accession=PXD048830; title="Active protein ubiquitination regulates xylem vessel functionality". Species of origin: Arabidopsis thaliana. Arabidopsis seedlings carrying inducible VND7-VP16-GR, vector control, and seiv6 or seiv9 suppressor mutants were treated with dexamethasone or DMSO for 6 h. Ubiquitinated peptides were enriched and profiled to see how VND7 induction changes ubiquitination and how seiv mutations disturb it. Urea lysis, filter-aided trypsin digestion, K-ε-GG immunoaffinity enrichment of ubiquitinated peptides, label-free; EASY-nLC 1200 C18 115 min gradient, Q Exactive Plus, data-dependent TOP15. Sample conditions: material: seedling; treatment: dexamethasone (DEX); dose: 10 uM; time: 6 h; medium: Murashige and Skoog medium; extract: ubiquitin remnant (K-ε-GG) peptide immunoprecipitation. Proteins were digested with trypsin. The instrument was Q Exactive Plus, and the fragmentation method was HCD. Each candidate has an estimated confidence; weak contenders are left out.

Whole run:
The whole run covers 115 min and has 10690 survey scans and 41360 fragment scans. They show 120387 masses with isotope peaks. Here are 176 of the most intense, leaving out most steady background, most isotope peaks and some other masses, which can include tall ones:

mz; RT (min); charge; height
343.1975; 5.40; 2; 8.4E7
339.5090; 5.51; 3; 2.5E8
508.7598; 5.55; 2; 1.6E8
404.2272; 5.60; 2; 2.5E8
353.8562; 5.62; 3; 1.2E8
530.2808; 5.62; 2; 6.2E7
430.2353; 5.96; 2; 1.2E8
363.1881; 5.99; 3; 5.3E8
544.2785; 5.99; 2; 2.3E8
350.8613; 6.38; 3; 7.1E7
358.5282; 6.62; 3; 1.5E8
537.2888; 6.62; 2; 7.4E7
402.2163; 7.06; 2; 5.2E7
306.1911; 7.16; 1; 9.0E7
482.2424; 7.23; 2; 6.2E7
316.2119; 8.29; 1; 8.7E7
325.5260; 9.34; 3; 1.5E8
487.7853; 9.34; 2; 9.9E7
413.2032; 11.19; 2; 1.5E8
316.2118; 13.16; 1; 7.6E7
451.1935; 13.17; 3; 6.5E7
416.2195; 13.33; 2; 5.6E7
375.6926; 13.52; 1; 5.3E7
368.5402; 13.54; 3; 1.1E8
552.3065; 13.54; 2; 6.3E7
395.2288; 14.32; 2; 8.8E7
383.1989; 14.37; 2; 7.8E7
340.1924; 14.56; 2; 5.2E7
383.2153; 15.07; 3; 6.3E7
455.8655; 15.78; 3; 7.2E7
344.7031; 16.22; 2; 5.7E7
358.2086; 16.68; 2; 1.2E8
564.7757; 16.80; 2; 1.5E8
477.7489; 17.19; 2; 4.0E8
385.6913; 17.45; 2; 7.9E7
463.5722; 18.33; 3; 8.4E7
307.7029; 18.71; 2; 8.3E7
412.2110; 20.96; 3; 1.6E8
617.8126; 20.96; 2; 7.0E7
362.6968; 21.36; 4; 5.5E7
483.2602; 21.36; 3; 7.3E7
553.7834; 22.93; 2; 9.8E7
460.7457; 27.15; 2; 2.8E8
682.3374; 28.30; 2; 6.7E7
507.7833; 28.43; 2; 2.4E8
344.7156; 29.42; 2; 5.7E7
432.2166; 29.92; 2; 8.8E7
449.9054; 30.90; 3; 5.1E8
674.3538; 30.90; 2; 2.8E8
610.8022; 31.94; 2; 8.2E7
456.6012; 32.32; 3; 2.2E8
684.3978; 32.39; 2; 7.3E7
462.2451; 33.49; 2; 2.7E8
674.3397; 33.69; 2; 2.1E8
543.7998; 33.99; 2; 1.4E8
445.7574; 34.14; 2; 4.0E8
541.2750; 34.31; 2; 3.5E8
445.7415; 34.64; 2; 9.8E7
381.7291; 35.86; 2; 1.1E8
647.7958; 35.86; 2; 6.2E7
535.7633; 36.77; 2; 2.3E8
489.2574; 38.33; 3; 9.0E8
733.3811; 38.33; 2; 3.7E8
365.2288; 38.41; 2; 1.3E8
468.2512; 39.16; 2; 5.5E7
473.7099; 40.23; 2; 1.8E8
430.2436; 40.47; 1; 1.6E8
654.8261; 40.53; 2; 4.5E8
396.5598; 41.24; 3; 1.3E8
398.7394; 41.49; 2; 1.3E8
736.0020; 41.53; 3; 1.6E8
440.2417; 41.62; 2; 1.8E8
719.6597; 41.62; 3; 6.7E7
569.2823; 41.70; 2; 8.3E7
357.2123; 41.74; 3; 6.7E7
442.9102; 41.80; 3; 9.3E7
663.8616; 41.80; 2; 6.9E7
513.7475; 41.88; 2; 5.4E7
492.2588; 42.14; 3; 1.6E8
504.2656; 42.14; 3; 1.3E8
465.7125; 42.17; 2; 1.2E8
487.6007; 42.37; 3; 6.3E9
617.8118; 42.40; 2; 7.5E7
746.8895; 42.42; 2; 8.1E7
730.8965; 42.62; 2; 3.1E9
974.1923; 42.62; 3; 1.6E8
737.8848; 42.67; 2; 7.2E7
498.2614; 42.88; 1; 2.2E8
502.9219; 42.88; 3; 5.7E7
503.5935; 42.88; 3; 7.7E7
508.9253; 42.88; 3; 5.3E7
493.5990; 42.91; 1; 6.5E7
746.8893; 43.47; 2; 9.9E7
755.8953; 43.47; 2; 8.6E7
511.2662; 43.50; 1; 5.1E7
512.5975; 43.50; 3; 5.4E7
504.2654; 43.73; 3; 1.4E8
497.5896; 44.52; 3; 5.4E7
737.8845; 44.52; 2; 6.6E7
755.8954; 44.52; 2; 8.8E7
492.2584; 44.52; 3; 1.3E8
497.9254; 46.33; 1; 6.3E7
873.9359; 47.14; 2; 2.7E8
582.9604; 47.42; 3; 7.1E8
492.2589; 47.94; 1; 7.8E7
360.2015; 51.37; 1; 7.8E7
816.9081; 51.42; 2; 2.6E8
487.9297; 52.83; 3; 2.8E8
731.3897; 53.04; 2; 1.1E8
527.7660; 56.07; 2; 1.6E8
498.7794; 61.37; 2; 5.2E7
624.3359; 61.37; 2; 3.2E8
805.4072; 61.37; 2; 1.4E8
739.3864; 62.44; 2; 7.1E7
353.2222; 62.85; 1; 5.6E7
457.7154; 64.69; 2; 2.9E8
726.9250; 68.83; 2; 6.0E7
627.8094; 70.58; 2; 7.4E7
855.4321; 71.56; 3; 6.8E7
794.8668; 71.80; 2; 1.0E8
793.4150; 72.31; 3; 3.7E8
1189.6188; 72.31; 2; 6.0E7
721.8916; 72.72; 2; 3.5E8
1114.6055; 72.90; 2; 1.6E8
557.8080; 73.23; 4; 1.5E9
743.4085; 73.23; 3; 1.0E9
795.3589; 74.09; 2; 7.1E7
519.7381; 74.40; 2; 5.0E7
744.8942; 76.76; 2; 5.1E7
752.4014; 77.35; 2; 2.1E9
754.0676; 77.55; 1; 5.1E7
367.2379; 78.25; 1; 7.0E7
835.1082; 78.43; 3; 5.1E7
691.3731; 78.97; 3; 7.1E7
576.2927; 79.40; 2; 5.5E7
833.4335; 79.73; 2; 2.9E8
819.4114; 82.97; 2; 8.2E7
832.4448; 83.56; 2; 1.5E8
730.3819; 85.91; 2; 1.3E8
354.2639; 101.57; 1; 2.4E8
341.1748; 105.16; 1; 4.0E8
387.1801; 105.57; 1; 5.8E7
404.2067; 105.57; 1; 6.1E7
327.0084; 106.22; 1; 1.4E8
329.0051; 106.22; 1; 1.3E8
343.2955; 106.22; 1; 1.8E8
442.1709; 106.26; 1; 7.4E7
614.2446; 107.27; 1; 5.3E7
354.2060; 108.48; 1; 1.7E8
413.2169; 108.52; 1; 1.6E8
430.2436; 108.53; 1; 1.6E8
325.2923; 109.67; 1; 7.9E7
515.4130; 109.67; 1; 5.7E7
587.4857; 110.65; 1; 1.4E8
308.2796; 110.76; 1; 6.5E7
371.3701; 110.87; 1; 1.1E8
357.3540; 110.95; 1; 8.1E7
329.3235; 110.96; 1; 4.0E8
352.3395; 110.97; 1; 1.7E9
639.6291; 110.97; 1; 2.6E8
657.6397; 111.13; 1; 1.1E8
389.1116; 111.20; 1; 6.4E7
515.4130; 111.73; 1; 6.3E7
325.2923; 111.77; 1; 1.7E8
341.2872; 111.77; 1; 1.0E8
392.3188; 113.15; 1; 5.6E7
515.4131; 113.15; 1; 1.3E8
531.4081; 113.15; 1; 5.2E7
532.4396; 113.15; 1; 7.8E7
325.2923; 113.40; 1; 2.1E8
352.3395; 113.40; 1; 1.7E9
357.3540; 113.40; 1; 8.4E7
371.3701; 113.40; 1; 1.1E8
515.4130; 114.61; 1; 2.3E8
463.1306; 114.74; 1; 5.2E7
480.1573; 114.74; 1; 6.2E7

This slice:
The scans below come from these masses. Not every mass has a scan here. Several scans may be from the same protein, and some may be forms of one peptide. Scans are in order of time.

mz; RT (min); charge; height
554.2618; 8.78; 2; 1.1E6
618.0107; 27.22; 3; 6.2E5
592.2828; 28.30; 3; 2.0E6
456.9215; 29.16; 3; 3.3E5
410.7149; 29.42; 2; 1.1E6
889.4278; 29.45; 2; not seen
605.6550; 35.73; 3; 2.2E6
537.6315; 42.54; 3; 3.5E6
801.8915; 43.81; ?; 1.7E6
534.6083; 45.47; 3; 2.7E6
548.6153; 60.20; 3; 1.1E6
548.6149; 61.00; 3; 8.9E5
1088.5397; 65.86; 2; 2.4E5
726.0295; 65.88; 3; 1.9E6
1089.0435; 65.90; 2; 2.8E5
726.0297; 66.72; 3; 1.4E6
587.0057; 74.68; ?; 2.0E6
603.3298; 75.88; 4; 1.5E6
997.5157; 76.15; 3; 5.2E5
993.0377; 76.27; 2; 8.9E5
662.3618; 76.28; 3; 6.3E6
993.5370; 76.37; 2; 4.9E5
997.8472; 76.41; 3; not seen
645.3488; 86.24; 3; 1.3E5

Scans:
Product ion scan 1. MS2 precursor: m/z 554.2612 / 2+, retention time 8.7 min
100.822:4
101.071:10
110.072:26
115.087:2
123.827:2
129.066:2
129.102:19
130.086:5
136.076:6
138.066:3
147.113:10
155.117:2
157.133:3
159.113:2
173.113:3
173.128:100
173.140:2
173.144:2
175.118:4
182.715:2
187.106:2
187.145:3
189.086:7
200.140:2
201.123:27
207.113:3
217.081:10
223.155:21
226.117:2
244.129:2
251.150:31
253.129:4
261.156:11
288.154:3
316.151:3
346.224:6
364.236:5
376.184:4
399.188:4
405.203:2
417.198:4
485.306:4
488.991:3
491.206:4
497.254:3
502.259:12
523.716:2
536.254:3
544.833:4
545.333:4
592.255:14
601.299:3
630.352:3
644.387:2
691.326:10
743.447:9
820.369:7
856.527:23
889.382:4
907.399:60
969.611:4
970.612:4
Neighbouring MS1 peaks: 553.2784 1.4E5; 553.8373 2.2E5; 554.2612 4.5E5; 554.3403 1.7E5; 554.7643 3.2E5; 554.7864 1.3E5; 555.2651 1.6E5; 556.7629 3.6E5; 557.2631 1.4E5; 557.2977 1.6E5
Possible sequences:
1. TVSEVTDDNK | very strong, 99%
Labelled peaks: 129.102 (y1-H2O) | 130.086 (y1-NH3) | 147.113 (y1) | 159.113 (internal-VS-CO) | 173.128 (a2) | 187.106 (internal-VS) | 189.086 (internal-SE-CO) | 201.123 (b2) | 217.081 (internal-SE) | 244.129 (y2-NH3) | 261.156 (y2) | 288.154 (b3) | 316.151 (internal-VSE) | 376.184 (y3) | 399.188 (b4-H2O) | 417.198 (b4) | 491.206 (y4) | 592.255 (y5) | 691.326 (y6) | 820.369 (y7) | 889.382 (y8-H2O) | 907.399 (y8)

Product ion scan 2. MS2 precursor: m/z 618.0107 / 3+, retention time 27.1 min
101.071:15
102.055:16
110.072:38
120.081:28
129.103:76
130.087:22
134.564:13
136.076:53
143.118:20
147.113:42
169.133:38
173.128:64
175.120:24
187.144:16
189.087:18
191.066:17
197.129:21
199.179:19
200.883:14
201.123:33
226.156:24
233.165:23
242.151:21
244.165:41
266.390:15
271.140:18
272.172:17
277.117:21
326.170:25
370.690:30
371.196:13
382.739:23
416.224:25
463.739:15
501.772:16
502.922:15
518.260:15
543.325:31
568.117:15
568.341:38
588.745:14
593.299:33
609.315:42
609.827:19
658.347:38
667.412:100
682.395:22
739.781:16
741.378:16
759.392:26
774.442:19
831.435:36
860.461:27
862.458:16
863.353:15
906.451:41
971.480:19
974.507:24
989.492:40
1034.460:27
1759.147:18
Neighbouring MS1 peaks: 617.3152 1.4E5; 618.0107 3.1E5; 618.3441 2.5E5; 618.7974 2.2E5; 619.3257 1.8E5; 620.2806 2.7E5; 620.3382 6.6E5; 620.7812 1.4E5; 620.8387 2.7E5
Possible sequences:
1. KPAATVVPVETTDGK(+114.04)PK | very strong, 99%
Labelled peaks: 102.055 (Imm-E) | 129.103 (y1-H2O) | 130.087 (y1-NH3) | 147.113 (y1) | 226.156 (b2) | 244.165 (y2) | 326.170 (internal-PVE) | 371.196 (y6-H2O²⁺) | 382.739 (b8²⁺) | 543.325 (y4) | 568.341 (b6) | 593.299 (y10²⁺) | 658.347 (y5) | 667.412 (b7) | 741.378 (y6-H2O) | 759.392 (y6) | 860.461 (y7) | 862.458 (y16²⁺) | 971.480 (y8-H2O) | 989.492 (y8)

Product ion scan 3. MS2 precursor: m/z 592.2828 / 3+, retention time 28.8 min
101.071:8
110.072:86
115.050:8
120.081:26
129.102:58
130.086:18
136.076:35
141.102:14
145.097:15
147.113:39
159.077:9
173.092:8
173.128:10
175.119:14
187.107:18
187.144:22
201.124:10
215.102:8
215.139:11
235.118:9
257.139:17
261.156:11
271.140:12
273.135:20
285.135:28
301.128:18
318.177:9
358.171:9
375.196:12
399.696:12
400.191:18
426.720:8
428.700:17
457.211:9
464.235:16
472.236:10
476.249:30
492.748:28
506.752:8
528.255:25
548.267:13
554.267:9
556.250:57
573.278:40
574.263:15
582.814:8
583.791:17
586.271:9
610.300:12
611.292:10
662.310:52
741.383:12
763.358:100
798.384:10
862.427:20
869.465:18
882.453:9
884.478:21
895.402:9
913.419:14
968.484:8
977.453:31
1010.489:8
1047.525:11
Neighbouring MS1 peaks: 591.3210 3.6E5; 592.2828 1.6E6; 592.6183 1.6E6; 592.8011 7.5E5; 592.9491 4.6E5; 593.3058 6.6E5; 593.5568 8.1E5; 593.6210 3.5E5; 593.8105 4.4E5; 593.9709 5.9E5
Possible sequences:
1. HFDGVK(+114.04)DVTADTGGNK | very strong, 99%
Labelled peaks: 110.072 (Imm-H) | 115.050 (internal-GG) | 120.081 (Imm-F) | 129.102 (y1-H2O) | 130.086 (y1-NH3) | 145.097 (internal-TA-CO) | 147.113 (y1) | 159.077 (internal-TG) | 173.092 (internal-TA) | 173.128 (internal-VT-CO) | 187.107 (internal-DV-CO) | 201.124 (internal-VT) | 215.102 (internal-DV) | 257.139 (a2) | 261.156 (y2) | 285.135 (b2) | 318.177 (y3) | 358.171 (y4-NH3) | 375.196 (y4) | 399.696 (b6²⁺) | 457.211 (b7²⁺) | 476.249 (y5) | 506.752 (b8²⁺) | 528.255 (a5) | 548.267 (b9-H2O²⁺) | 556.250 (b5) | 583.791 (b10-H2O²⁺) | 586.271 (precursor-H2O³⁺) | 610.300 (y11²⁺) | 662.310 (y7) | 763.358 (y8) | 798.384 (b6) | 862.427 (y9) | 895.402 (b7-H2O) | 913.419 (b7) | 977.453 (y10)

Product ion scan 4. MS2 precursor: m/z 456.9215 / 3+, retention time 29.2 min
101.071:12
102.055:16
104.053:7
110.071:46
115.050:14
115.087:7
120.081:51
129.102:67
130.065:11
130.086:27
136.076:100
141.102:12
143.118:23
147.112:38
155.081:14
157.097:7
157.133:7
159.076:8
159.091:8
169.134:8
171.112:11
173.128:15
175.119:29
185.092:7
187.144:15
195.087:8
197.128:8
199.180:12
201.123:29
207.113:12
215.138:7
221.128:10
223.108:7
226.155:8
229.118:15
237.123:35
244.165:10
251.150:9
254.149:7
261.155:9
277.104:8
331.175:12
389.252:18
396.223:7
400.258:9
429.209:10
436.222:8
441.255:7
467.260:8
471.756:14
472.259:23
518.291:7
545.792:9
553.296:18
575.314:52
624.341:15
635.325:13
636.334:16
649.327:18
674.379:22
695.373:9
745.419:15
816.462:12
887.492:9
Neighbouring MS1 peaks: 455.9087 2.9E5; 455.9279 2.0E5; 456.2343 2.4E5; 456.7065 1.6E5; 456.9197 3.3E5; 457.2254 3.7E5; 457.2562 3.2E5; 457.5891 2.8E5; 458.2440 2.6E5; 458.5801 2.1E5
Possible sequences:
1. VEGPVAAAVGEK(+114.04)K | very strong, 99%
Labelled peaks: 102.055 (Imm-E) | 129.102 (y1-H2O) | 130.086 (y1-NH3) | 147.112 (y1) | 201.123 (a2) | 229.118 (b2) | 254.149 (internal-GPV) | 389.252 (y2) | 429.209 (internal-GEK(+114.04)) | 518.291 (y3) | 553.296 (b6) | 575.314 (y4) | 624.341 (b7) | 674.379 (y5) | 695.373 (b8) | 745.419 (y6) | 816.462 (y7) | 887.492 (y8)

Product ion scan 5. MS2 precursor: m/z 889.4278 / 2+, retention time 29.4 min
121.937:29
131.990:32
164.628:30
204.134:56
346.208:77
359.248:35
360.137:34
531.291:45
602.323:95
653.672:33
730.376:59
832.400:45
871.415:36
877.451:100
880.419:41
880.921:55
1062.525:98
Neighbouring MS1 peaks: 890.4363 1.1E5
Possible sequences:
1. (+42.01)-SETNK(+114.04)NAFQAGQAAGK | very strong, 99%
Labelled peaks: 204.134 (y2) | 346.208 (y4) | 360.137 (b3) | 531.291 (y6) | 602.323 (y7) | 730.376 (y8) | 877.451 (y9) | 880.419 (precursor-H2O²⁺) | 880.921 (precursor-NH3²⁺) | 1062.525 (y11)

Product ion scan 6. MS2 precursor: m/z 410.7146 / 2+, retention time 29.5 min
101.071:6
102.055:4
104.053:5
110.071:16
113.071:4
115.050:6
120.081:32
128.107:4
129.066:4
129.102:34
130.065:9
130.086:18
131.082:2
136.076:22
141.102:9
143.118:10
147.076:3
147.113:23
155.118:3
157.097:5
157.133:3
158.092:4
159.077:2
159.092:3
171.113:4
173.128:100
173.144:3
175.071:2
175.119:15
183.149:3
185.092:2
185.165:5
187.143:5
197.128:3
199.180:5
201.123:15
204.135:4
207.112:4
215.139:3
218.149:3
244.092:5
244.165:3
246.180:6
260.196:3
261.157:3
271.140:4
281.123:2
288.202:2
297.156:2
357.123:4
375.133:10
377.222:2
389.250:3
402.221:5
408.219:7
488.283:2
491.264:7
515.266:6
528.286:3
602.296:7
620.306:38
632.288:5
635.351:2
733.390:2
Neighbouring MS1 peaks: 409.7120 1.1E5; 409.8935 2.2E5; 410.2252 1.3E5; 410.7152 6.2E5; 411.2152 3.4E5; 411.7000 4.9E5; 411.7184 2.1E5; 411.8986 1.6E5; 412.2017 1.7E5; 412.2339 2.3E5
Possible sequences:
1. SLENMVK | strong, 95%
Labelled peaks: 102.055 (Imm-E) | 104.053 (Imm-M) | 129.102 (y1-H2O) | 130.086 (y1-NH3) | 147.113 (y1) | 173.128 (a2) | 201.123 (b2) | 244.092 (internal-EN) | 246.180 (y2) | 357.123 (internal-ENM-H2O) | 375.133 (internal-ENM) | 377.222 (y3) | 491.264 (y4) | 602.296 (y5-H2O) | 620.306 (y5) | 733.390 (y6)

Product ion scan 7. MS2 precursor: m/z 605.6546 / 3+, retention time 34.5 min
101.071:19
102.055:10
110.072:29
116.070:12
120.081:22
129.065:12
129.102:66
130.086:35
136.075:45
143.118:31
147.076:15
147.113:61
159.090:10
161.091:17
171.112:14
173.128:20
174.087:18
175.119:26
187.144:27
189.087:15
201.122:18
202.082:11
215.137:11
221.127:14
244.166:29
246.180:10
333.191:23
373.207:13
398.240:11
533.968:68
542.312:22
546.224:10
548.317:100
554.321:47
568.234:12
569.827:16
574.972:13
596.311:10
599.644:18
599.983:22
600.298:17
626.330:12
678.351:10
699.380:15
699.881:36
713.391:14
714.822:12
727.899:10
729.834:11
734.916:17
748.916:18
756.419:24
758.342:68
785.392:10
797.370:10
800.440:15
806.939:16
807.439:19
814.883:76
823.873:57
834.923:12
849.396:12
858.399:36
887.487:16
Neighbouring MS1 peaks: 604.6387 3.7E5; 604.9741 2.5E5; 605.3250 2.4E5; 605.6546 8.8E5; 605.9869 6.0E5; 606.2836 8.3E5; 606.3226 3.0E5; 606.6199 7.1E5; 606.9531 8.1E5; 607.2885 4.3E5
Possible sequences:
1. NSTLFNHLAK(+114.04)TQTPK as its M+1 isotope | moderate, 65%
Labelled peaks: 101.071 (Imm-Q) | 110.072 (Imm-H) | 120.081 (Imm-F) | 129.102 (y1-H2O) | 130.086 (y1-NH3) | 147.113 (y1) | 174.087 (a2) | 202.082 (b2) | 244.166 (y2) | 599.644 (precursor-NH3³⁺) | 599.983 (precursor-NH3³⁺ isotope) | 699.881 (y11²⁺) | 756.419 (y12²⁺) | 797.370 (b7-NH3) | 806.939 (y13²⁺) | 807.439 (y13²⁺ isotope) | 887.487 (y7)

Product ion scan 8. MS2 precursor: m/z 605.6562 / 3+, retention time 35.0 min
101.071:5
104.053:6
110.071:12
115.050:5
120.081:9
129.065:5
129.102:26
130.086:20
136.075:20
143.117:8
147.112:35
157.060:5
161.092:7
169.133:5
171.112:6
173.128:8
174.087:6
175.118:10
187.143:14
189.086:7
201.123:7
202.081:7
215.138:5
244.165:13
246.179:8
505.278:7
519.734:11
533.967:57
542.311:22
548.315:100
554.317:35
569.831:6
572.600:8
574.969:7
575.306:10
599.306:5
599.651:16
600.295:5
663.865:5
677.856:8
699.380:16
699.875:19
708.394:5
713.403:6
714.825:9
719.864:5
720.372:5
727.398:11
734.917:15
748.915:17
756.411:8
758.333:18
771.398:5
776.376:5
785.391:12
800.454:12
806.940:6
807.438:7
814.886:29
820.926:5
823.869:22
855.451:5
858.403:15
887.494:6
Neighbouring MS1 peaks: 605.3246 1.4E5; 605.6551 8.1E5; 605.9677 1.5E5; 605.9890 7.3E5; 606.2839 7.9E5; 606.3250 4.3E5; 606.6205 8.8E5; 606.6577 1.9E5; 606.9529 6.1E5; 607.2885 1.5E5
Possible sequences:
1. NSTLFNHLAK(+114.04)TQTPK as its M+1 isotope | moderate, 80%
Labelled peaks: 101.071 (Imm-Q) | 110.071 (Imm-H) | 120.081 (Imm-F) | 129.102 (y1-H2O) | 130.086 (y1-NH3) | 147.112 (y1) | 174.087 (a2) | 202.081 (b2) | 244.165 (y2) | 599.651 (precursor-NH3³⁺) | 699.875 (y11²⁺) | 756.411 (y12²⁺) | 806.940 (y13²⁺) | 807.438 (y13²⁺ isotope) | 887.494 (y7)

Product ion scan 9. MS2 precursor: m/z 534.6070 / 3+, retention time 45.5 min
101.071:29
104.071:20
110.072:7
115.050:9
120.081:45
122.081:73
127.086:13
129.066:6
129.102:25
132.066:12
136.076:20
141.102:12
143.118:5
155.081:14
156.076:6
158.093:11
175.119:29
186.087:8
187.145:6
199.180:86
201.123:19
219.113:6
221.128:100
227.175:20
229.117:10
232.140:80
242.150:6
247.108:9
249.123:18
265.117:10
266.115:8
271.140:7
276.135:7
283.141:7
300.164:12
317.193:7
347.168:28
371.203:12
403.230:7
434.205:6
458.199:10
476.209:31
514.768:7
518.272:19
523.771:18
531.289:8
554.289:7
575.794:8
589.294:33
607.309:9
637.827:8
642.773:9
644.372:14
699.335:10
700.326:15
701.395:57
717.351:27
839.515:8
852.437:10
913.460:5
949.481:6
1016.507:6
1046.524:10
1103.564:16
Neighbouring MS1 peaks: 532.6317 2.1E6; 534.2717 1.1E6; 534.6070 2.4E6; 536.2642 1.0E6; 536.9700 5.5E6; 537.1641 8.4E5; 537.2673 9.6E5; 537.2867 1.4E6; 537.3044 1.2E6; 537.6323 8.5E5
Possible sequences:
1. AK(+114.04)DAAAAAGASAQQAGK as its M+1 isotope | weak, 50%
Labelled peaks: 101.071 (Imm-Q) | 129.102 (y1-H2O) | 403.230 (y4) | 531.289 (y5) | 699.335 (b15²⁺)

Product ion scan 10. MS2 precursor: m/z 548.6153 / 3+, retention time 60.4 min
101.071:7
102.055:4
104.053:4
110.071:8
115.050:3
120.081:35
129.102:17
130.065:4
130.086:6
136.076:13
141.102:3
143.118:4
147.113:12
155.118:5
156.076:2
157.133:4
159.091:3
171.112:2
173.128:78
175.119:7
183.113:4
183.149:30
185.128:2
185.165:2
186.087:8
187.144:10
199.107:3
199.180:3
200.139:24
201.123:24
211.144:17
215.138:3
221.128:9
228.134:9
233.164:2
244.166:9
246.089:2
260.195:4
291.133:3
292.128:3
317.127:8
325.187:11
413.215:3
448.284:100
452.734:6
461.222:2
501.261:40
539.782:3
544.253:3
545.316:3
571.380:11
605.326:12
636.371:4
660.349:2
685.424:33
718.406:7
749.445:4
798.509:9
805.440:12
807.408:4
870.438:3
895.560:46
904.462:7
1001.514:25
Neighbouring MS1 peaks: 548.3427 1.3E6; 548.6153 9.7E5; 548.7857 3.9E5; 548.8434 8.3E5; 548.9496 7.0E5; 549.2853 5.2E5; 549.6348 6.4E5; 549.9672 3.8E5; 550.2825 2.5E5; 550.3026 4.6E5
Possible sequences:
1. NIANMVPPFDQK(+114.04)R | very strong, 99%
Labelled peaks: 101.071 (Imm-Q) | 104.053 (Imm-M) | 120.081 (Imm-F) | 175.119 (y1) | 200.139 (a2) | 228.134 (b2) | 317.127 (internal-ANM) | 413.215 (b4) | 452.734 (y6²⁺) | 501.261 (y7²⁺) | 544.253 (b5) | 545.316 (y3) | 807.408 (y5) | 904.462 (y6) | 1001.514 (y7)

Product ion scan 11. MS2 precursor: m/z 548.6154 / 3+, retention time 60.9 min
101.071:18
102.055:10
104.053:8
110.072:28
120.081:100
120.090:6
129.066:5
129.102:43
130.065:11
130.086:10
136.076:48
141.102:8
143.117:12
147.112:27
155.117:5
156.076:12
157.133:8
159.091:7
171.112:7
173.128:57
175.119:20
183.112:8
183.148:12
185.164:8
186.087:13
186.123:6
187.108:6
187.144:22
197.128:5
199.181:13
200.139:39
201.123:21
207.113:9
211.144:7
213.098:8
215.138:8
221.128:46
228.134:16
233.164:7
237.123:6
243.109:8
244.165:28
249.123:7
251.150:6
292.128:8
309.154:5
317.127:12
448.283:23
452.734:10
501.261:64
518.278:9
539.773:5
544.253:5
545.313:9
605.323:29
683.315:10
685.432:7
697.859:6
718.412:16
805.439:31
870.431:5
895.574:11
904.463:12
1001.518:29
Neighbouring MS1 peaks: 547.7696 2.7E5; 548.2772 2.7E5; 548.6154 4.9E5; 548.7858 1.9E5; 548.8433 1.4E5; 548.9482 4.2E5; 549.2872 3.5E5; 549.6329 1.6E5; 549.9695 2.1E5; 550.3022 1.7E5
Same precursor as scan 10. The peaks in common include that scan's b2, b5, y1, y3, y6, y6²⁺, y7 and y7²⁺.
Possible sequences:
1. NIANMVPPFDQK(+114.04)R | very strong, 99%
Labelled peaks: 101.071 (Imm-Q) | 104.053 (Imm-M) | 120.081 (Imm-F) | 175.119 (y1) | 200.139 (a2) | 228.134 (b2) | 317.127 (internal-ANM) | 452.734 (y6²⁺) | 501.261 (y7²⁺) | 544.253 (b5) | 545.313 (y3) | 904.463 (y6) | 1001.518 (y7)

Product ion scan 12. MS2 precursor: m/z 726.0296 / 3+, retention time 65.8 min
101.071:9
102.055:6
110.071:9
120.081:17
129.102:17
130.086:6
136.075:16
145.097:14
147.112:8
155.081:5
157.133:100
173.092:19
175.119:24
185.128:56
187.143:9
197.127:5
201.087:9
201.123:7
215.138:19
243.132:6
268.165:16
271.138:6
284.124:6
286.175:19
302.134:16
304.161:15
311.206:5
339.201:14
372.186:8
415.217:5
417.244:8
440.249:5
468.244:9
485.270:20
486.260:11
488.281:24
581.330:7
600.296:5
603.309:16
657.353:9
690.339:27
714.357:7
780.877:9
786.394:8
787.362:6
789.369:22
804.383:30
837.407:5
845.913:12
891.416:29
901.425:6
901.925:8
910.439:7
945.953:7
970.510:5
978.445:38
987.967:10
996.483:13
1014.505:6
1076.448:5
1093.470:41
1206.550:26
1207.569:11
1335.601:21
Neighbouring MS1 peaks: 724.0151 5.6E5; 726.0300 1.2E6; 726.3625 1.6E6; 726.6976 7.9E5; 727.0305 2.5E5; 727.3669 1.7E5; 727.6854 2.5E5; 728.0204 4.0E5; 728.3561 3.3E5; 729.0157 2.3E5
Possible sequences:
1. ALTAELK(+114.04)ELDSSNSDAIER | very strong, 99%
Labelled peaks: 102.055 (Imm-E) | 145.097 (internal-TA-CO) | 155.081 (internal-TA-H2O) | 157.133 (a2) | 173.092 (internal-TA) | 175.119 (y1) | 185.128 (b2) | 187.143 (internal-LT-CO) | 197.127 (internal-LT-H2O) | 201.087 (internal-AE) | 215.138 (internal-LT) | 243.132 (internal-EL) | 268.165 (b3-H2O) | 284.124 (internal-TAE-H2O) | 286.175 (b3) | 302.134 (internal-TAE) | 304.161 (y2) | 339.201 (b4-H2O) | 372.186 (internal-K(+114.04)E) | 415.217 (internal-LTAE) | 417.244 (y3) | 468.244 (b5-H2O) | 485.270 (internal-ELK(+114.04)) | 486.260 (b5) | 488.281 (y4) | 581.330 (b6-H2O) | 600.296 (internal-K(+114.04)ELD) | 603.309 (y5) | 690.339 (y6) | 787.362 (y7-NH3) | 789.369 (y13²⁺) | 804.383 (y7) | 837.407 (y14-NH3²⁺) | 845.913 (y14²⁺) | 891.416 (y8) | 901.425 (y15-H2O²⁺) | 901.925 (y15-NH3²⁺) | 910.439 (y15²⁺) | 945.953 (y16²⁺) | 970.510 (b8) | 978.445 (y9) | 987.967 (y17-NH3²⁺) | 996.483 (y17²⁺) | 1076.448 (y10-NH3) | 1093.470 (y10) | 1206.550 (y11) | 1335.601 (y12)

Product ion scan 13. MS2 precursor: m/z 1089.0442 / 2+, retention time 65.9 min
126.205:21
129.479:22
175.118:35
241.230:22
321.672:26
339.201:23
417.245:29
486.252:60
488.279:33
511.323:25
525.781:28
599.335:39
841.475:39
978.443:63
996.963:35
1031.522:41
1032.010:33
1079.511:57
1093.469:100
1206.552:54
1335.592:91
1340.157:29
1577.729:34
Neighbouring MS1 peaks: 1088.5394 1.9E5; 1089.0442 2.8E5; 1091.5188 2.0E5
Possible sequences:
1. ALTAELK(+114.04)ELDSSNSDAIER as its M+1 isotope | very strong, 99%
Labelled peaks: 175.118 (y1) | 339.201 (b4-H2O) | 417.245 (y3) | 486.252 (b5) | 488.279 (y4) | 599.335 (b6) | 841.475 (b7) | 978.443 (y9) | 1093.469 (y10) | 1206.552 (y11) | 1335.592 (y12) | 1577.729 (y13)

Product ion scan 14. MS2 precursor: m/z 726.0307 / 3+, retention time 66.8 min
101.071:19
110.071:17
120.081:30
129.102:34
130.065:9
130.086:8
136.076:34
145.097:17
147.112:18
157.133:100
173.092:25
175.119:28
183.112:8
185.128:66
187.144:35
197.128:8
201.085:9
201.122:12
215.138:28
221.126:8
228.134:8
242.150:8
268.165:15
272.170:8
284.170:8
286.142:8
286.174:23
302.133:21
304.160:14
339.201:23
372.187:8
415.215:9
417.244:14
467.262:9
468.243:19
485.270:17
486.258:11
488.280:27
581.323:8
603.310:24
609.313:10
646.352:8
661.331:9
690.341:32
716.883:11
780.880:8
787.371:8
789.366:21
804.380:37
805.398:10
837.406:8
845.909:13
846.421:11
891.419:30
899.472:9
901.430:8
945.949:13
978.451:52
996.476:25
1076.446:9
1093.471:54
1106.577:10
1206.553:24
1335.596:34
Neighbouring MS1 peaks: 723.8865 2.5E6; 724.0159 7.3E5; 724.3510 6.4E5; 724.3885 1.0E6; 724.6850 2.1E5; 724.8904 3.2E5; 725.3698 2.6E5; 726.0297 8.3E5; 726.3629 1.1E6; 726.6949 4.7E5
The same precursor as scan 12. Shared peaks include that scan's y9, y10, y11, y12, y13²⁺, y14²⁺, y16²⁺ and y17²⁺.
Possible sequences:
1. ALTAELK(+114.04)ELDSSNSDAIER | very strong, 99%
Labelled peaks: 145.097 (internal-TA-CO) | 157.133 (a2) | 173.092 (internal-TA) | 175.119 (y1) | 185.128 (b2) | 187.144 (internal-LT-CO) | 197.128 (internal-LT-H2O) | 201.085 (internal-AE) | 215.138 (internal-LT) | 268.165 (b3-H2O) | 286.174 (b3) | 302.133 (internal-TAE) | 304.160 (y2) | 339.201 (b4-H2O) | 372.187 (internal-K(+114.04)E) | 415.215 (internal-LTAE) | 417.244 (y3) | 467.262 (internal-ELK(+114.04)-H2O) | 468.243 (b5-H2O) | 485.270 (internal-ELK(+114.04)) | 486.258 (b5) | 488.280 (y4) | 581.323 (b6-H2O) | 603.310 (y5) | 690.341 (y6) | 789.366 (y13²⁺) | 804.380 (y7) | 837.406 (y14-NH3²⁺) | 845.909 (y14²⁺) | 891.419 (y8) | 901.430 (y15-H2O²⁺) | 945.949 (y16²⁺) | 978.451 (y9) | 996.476 (y17²⁺) | 1076.446 (y10-NH3) | 1093.471 (y10) | 1206.553 (y11) | 1335.596 (y12)

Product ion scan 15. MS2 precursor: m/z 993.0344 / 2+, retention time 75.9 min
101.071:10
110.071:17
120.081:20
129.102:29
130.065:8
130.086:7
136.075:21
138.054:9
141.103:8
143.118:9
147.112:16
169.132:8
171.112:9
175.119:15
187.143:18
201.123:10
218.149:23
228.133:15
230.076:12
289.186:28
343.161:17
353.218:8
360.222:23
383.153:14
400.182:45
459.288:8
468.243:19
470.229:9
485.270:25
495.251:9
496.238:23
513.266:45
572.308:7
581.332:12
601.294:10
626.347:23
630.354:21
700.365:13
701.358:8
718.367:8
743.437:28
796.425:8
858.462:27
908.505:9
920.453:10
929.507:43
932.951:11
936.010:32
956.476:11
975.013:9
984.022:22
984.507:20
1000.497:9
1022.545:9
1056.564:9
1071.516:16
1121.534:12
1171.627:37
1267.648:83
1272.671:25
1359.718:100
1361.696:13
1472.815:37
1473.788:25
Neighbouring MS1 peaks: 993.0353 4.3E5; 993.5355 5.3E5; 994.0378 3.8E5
Possible sequences:
1. GLNDLLSTK(+114.04)ADLGNVAAAK | very strong, 99%
Labelled peaks: 129.102 (y1-H2O) | 130.086 (y1-NH3) | 143.118 (a2) | 147.112 (y1) | 171.112 (b2) | 201.123 (y2-NH3) | 218.149 (y2) | 228.133 (internal-LN) | 230.076 (internal-ND) | 289.186 (y3) | 343.161 (internal-LND) | 360.222 (y4) | 383.153 (b4-NH3) | 400.182 (b4) | 459.288 (y5) | 485.270 (a5) | 495.251 (b5-H2O) | 496.238 (b5-NH3) | 513.266 (b5) | 626.347 (b6) | 630.354 (y7) | 743.437 (y8) | 796.425 (b8-H2O) | 858.462 (y9) | 929.507 (y10) | 984.022 (precursor-H2O²⁺) | 984.507 (precursor-NH3²⁺) | 1056.564 (b9) | 1171.627 (y11) | 1272.671 (y12) | 1359.718 (y13) | 1472.815 (y14)

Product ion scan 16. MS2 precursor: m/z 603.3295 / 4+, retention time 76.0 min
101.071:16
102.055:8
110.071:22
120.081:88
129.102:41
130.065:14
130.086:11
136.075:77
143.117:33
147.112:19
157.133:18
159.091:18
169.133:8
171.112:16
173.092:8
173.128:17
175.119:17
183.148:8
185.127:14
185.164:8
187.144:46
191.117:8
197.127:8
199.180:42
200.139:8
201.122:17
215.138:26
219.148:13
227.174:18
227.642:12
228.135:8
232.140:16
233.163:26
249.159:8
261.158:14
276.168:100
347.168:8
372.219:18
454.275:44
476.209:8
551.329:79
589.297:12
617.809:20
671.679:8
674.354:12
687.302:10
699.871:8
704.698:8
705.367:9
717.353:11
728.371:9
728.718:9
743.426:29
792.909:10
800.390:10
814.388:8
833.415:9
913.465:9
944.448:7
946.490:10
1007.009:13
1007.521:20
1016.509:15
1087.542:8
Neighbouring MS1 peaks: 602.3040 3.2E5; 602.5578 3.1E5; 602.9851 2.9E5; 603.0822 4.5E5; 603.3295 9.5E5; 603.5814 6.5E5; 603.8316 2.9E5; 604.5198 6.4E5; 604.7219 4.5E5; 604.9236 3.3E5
Possible sequences:
1. ILAVGEK(+114.04)WENPKDLDEVLVK as its M+1 isotope | weak, 55%
Labelled peaks: 102.055 (Imm-E) | 129.102 (y1-H2O) | 130.086 (y1-NH3) | 147.112 (y1) | 159.091 (Imm-W) | 199.180 (a2) | 227.174 (b2) | 671.679 (y16³⁺) | 699.871 (y12²⁺) | 704.698 (y17³⁺) | 728.371 (y18³⁺) | 792.909 (y13²⁺) | 913.465 (y8-NH3) | 1007.009 (y16²⁺)

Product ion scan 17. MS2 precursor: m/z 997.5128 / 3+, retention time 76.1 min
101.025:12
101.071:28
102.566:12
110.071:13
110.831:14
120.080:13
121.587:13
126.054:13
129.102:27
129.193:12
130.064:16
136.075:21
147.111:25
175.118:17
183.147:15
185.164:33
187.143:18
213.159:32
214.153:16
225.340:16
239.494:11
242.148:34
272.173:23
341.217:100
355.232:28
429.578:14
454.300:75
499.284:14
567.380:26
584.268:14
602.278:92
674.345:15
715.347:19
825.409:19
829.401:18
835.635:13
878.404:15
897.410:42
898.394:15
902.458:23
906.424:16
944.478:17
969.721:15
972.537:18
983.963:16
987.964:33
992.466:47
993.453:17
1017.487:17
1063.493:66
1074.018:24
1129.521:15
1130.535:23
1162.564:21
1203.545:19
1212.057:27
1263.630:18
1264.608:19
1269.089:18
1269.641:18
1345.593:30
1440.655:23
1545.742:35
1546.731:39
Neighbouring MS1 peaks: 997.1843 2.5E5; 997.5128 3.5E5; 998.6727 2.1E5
Possible sequences:
1. VIQLIYNSGDVK(+114.04)GPQTVAYNLPNDEK as its M+1 isotope | strong, 95%
Labelled peaks: 101.071 (Imm-Q) | 129.102 (y1-H2O) | 136.075 (Imm-Y) | 147.111 (y1) | 185.164 (a2) | 213.159 (b2) | 214.153 (internal-IQ-CO) | 242.148 (internal-IQ) | 341.217 (b3) | 355.232 (internal-IQL) | 454.300 (b4) | 567.380 (b5) | 584.268 (y5-H2O) | 602.278 (y5) | 715.347 (y6) | 829.401 (y7) | 992.466 (y8) | 1063.493 (y9) | 1130.535 (y20²⁺) | 1162.564 (y10) | 1203.545 (y21-NH3²⁺) | 1212.057 (y21²⁺) | 1263.630 (y11) | 1545.742 (y14)

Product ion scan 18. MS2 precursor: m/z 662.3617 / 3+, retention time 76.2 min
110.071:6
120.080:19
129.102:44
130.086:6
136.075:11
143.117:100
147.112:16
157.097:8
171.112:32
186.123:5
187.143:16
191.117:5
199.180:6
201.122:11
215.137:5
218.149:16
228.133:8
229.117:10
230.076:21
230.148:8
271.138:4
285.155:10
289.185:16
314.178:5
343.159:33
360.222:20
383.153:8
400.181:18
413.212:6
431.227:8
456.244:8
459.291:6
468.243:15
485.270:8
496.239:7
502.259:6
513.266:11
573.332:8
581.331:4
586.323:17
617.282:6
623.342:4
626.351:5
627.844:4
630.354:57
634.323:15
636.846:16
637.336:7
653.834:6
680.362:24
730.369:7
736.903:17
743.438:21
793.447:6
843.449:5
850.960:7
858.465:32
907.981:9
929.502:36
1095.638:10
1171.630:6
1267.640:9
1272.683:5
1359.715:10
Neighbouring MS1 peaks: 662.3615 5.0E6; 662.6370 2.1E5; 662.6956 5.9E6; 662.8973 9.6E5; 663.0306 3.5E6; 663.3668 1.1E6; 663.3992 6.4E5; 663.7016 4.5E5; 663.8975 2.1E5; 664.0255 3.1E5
Same neutral mass as scan 15, at another charge and at about the same time. The peaks in common include that scan's y5, y7, y8, y9, y10, y11, y12 and y13.
Possible sequences:
1. GLNDLLSTK(+114.04)ADLGNVAAAK | very strong, 99%
Labelled peaks: 129.102 (y1-H2O) | 130.086 (y1-NH3) | 143.117 (a2) | 147.112 (y1) | 171.112 (b2) | 201.122 (y2-NH3) | 218.149 (y2) | 228.133 (internal-LN) | 229.117 (internal-DL) | 230.076 (internal-ND) | 230.148 (y5²⁺) | 271.138 (internal-GNV) | 285.155 (b3) | 289.185 (y3) | 343.159 (internal-LND) | 360.222 (y4) | 383.153 (b4-NH3) | 400.181 (b4) | 456.244 (y10-H2O²⁺) | 459.291 (y5) | 485.270 (a5) | 496.239 (b5-NH3) | 502.259 (internal-STK(+114.04)A) | 513.266 (b5) | 573.332 (y6) | 586.323 (y11²⁺) | 626.351 (b6) | 627.844 (y12-H2O²⁺) | 630.354 (y7) | 636.846 (y12²⁺) | 680.362 (y13²⁺) | 736.903 (y14²⁺) | 743.438 (y8) | 793.447 (y15²⁺) | 850.960 (y16²⁺) | 858.465 (y9) | 907.981 (y17²⁺) | 929.502 (y10) | 1171.630 (y11) | 1272.683 (y12) | 1359.715 (y13)

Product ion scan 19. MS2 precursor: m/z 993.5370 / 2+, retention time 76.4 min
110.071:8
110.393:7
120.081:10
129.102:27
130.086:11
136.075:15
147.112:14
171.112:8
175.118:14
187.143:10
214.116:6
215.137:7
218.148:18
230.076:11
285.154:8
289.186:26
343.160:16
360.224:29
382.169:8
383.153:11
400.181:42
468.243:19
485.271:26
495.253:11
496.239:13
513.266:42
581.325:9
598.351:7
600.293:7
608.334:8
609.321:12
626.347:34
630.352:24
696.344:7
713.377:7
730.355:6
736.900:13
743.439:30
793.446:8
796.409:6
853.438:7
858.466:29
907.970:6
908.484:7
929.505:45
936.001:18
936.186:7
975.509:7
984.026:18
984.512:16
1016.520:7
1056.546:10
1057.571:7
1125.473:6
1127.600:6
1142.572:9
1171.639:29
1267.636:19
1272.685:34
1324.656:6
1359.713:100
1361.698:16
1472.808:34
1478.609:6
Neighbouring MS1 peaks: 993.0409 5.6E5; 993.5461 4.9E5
Possible sequences:
1. GLNDLLSTK(+114.04)ADLGNVAAAK as its M+1 isotope | very strong, 99%
Labelled peaks: 129.102 (y1-H2O) | 130.086 (y1-NH3) | 147.112 (y1) | 171.112 (b2) | 214.116 (internal-NV) | 218.148 (y2) | 230.076 (internal-ND) | 285.154 (b3) | 289.186 (y3) | 343.160 (internal-LND) | 360.224 (y4) | 382.169 (b4-H2O) | 383.153 (b4-NH3) | 400.181 (b4) | 485.271 (a5) | 495.253 (b5-H2O) | 496.239 (b5-NH3) | 513.266 (b5) | 598.351 (a6) | 608.334 (b6-H2O) | 609.321 (b6-NH3) | 626.347 (b6) | 630.352 (y7) | 696.344 (b7-NH3) | 713.377 (b7) | 736.900 (y14²⁺) | 743.439 (y8) | 793.446 (y15²⁺) | 796.409 (b8-H2O) | 858.466 (y9) | 907.970 (y17²⁺) | 929.505 (y10) | 984.026 (precursor-H2O²⁺) | 984.512 (precursor-NH3²⁺) | 1127.600 (b10) | 1171.639 (y11) | 1272.685 (y12) | 1359.713 (y13) | 1472.808 (y14)

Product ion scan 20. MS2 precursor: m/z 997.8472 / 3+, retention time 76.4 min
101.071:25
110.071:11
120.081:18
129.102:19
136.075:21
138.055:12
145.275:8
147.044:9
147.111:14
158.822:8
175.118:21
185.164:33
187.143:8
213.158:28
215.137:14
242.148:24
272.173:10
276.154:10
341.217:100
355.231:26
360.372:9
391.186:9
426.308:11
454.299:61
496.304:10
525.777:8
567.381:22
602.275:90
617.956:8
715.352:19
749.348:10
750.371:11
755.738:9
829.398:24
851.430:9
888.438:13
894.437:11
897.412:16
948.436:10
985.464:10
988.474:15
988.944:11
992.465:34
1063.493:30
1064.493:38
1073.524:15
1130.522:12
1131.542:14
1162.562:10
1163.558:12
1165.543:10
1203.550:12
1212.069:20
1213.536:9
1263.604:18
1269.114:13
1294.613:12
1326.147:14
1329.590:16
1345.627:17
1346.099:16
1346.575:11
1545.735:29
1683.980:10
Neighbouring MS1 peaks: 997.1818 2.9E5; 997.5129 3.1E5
Possible sequences:
1. VIQLIYNSGDVK(+114.04)GPQTVAYNLPNDEK as its M+2 isotope | strong, 95%
Labelled peaks: 101.071 (Imm-Q) | 129.102 (y1-H2O) | 136.075 (Imm-Y) | 147.111 (y1) | 185.164 (a2) | 213.158 (b2) | 242.148 (internal-IQ) | 276.154 (y2) | 341.217 (b3) | 355.231 (internal-IQL) | 391.186 (y3) | 454.299 (b4) | 567.381 (b5) | 602.275 (y5) | 715.352 (y6) | 829.398 (y7) | 894.437 (y15²⁺) | 992.465 (y8) | 1063.493 (y9) | 1064.493 (y19-H2O²⁺) | 1073.524 (y19²⁺) | 1130.522 (y20²⁺) | 1162.562 (y10) | 1163.558 (y10 isotope) | 1203.550 (y21-NH3²⁺) | 1212.069 (y21²⁺) | 1263.604 (y11) | 1545.735 (y14)

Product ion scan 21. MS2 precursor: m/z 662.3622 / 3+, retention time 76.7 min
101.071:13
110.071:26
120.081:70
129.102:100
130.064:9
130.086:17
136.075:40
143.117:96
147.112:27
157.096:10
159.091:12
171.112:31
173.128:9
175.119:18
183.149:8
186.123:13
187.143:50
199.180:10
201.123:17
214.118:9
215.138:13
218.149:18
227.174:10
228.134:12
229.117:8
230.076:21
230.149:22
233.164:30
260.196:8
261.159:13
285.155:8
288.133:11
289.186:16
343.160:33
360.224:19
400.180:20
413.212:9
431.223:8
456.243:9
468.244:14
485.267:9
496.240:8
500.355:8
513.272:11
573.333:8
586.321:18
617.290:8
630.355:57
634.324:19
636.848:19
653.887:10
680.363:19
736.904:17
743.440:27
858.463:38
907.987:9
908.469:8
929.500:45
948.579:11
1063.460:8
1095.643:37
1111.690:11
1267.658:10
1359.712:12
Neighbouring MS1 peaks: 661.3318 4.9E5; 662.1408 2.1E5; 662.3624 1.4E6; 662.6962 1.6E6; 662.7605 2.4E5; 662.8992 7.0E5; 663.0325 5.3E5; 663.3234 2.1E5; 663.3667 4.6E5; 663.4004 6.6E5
The same precursor as scan 18. Recurring here: that scan's y9, y10, y11²⁺, y12²⁺, y13, y13²⁺, y14²⁺ and y17²⁺.
Possible sequences:
1. GLNDLLSTK(+114.04)ADLGNVAAAK | very strong, 99%
Labelled peaks: 129.102 (y1-H2O) | 130.086 (y1-NH3) | 143.117 (a2) | 147.112 (y1) | 171.112 (b2) | 186.123 (internal-NV-CO) | 199.180 (internal-LL-CO) | 201.123 (y2-NH3) | 214.118 (internal-NV) | 218.149 (y2) | 227.174 (internal-LL) | 228.134 (internal-LN) | 229.117 (internal-DL) | 230.076 (internal-ND) | 230.149 (y5²⁺) | 285.155 (b3) | 289.186 (y3) | 343.160 (internal-LND) | 360.224 (y4) | 400.180 (b4) | 413.212 (internal-STK(+114.04)-H2O) | 431.223 (internal-STK(+114.04)) | 456.243 (internal-LNDL) | 496.240 (b5-NH3) | 573.333 (y6) | 586.321 (y11²⁺) | 630.355 (y7) | 636.848 (y12²⁺) | 680.363 (y13²⁺) | 736.904 (y14²⁺) | 743.440 (y8) | 858.463 (y9) | 907.987 (y17²⁺) | 929.500 (y10) | 1359.712 (y13)

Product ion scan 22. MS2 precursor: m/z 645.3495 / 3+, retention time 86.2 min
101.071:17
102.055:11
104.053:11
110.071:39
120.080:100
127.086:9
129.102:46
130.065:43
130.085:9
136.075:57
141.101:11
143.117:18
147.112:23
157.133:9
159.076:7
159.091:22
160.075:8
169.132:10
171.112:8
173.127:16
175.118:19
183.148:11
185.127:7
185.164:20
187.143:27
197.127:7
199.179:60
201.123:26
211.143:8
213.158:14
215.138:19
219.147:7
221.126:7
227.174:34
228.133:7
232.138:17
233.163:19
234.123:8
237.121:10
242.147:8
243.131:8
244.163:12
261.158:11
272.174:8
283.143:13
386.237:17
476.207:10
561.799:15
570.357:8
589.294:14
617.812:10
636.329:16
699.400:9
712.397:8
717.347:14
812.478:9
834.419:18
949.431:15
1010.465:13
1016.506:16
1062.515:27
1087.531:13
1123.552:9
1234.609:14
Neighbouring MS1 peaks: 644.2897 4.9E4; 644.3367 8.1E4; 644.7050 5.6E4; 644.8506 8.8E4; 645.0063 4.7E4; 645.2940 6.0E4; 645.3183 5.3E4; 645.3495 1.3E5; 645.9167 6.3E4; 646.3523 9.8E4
Possible sequences: none found

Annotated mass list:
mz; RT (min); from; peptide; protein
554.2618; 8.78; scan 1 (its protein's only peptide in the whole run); TVSEVTDDNK; FKBP62 (rests on one peptide)
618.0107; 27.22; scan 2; KPAATVVPVETTDGK(+114.04)PK; HIPP05
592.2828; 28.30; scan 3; HFDGVK(+114.04)DVTADTGGNK; HIPP05
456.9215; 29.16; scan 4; VEGPVAAAVGEK(+114.04)K; HIPP05
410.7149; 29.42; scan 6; SLENMVK; DJ1A
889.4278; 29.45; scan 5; (+42.01)-SETNK(+114.04)NAFQAGQAAGK; KIN2
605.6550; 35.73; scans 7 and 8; NSTLFNHLAK(+114.04)TQTPK as its M+1 isotope (uncertain); BCA4, if the peptide is right
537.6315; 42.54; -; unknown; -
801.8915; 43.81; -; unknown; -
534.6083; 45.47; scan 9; AK(+114.04)DAAAAAGASAQQAGK as its M+1 isotope (only a guess); KIN2, if the peptide is right
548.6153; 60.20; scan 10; NIANMVPPFDQK(+114.04)R; BCA4
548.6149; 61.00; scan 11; NIANMVPPFDQK(+114.04)R; BCA4
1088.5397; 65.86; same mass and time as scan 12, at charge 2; ALTAELK(+114.04)ELDSSNSDAIER; BCA4
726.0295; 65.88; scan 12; ALTAELK(+114.04)ELDSSNSDAIER; BCA4
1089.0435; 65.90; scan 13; ALTAELK(+114.04)ELDSSNSDAIER as its M+1 isotope; BCA4
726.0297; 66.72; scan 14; ALTAELK(+114.04)ELDSSNSDAIER; BCA4
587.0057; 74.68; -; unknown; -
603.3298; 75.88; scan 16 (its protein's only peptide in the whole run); ILAVGEK(+114.04)WENPKDLDEVLVK as its M+1 isotope (uncertain); FKBP62, if the peptide is right (rests on one peptide)
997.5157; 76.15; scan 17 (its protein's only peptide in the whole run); VIQLIYNSGDVK(+114.04)GPQTVAYNLPNDEK as its M+1 isotope; NUDT3 (rests on one peptide)
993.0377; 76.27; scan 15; GLNDLLSTK(+114.04)ADLGNVAAAK; BCA4
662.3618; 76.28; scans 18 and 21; GLNDLLSTK(+114.04)ADLGNVAAAK; BCA4
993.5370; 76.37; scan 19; GLNDLLSTK(+114.04)ADLGNVAAAK as its M+1 isotope; BCA4
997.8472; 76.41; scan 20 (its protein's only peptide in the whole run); VIQLIYNSGDVK(+114.04)GPQTVAYNLPNDEK as its M+2 isotope; NUDT3 (rests on one peptide)
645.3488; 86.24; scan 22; unknown; -

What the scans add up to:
- Scans 2, 3 and 4: 3 peptides of Heavy metal-associated isoprenylated plant protein 5 (HIPP05, Q9SJL2). These scans cover residues 15-31, 73-88 and 121-133 of its 386 residues.
- Scans 10, 11, 12, 13, 14, 15, 18, 19 and 21: 3 peptides of Beta carbonic anhydrase 4 (BCA4, Q94CE4). These scans cover residues 34-52, 55-73 and 132-144 of its 280 residues. Scans 7 and 8 may belong here too.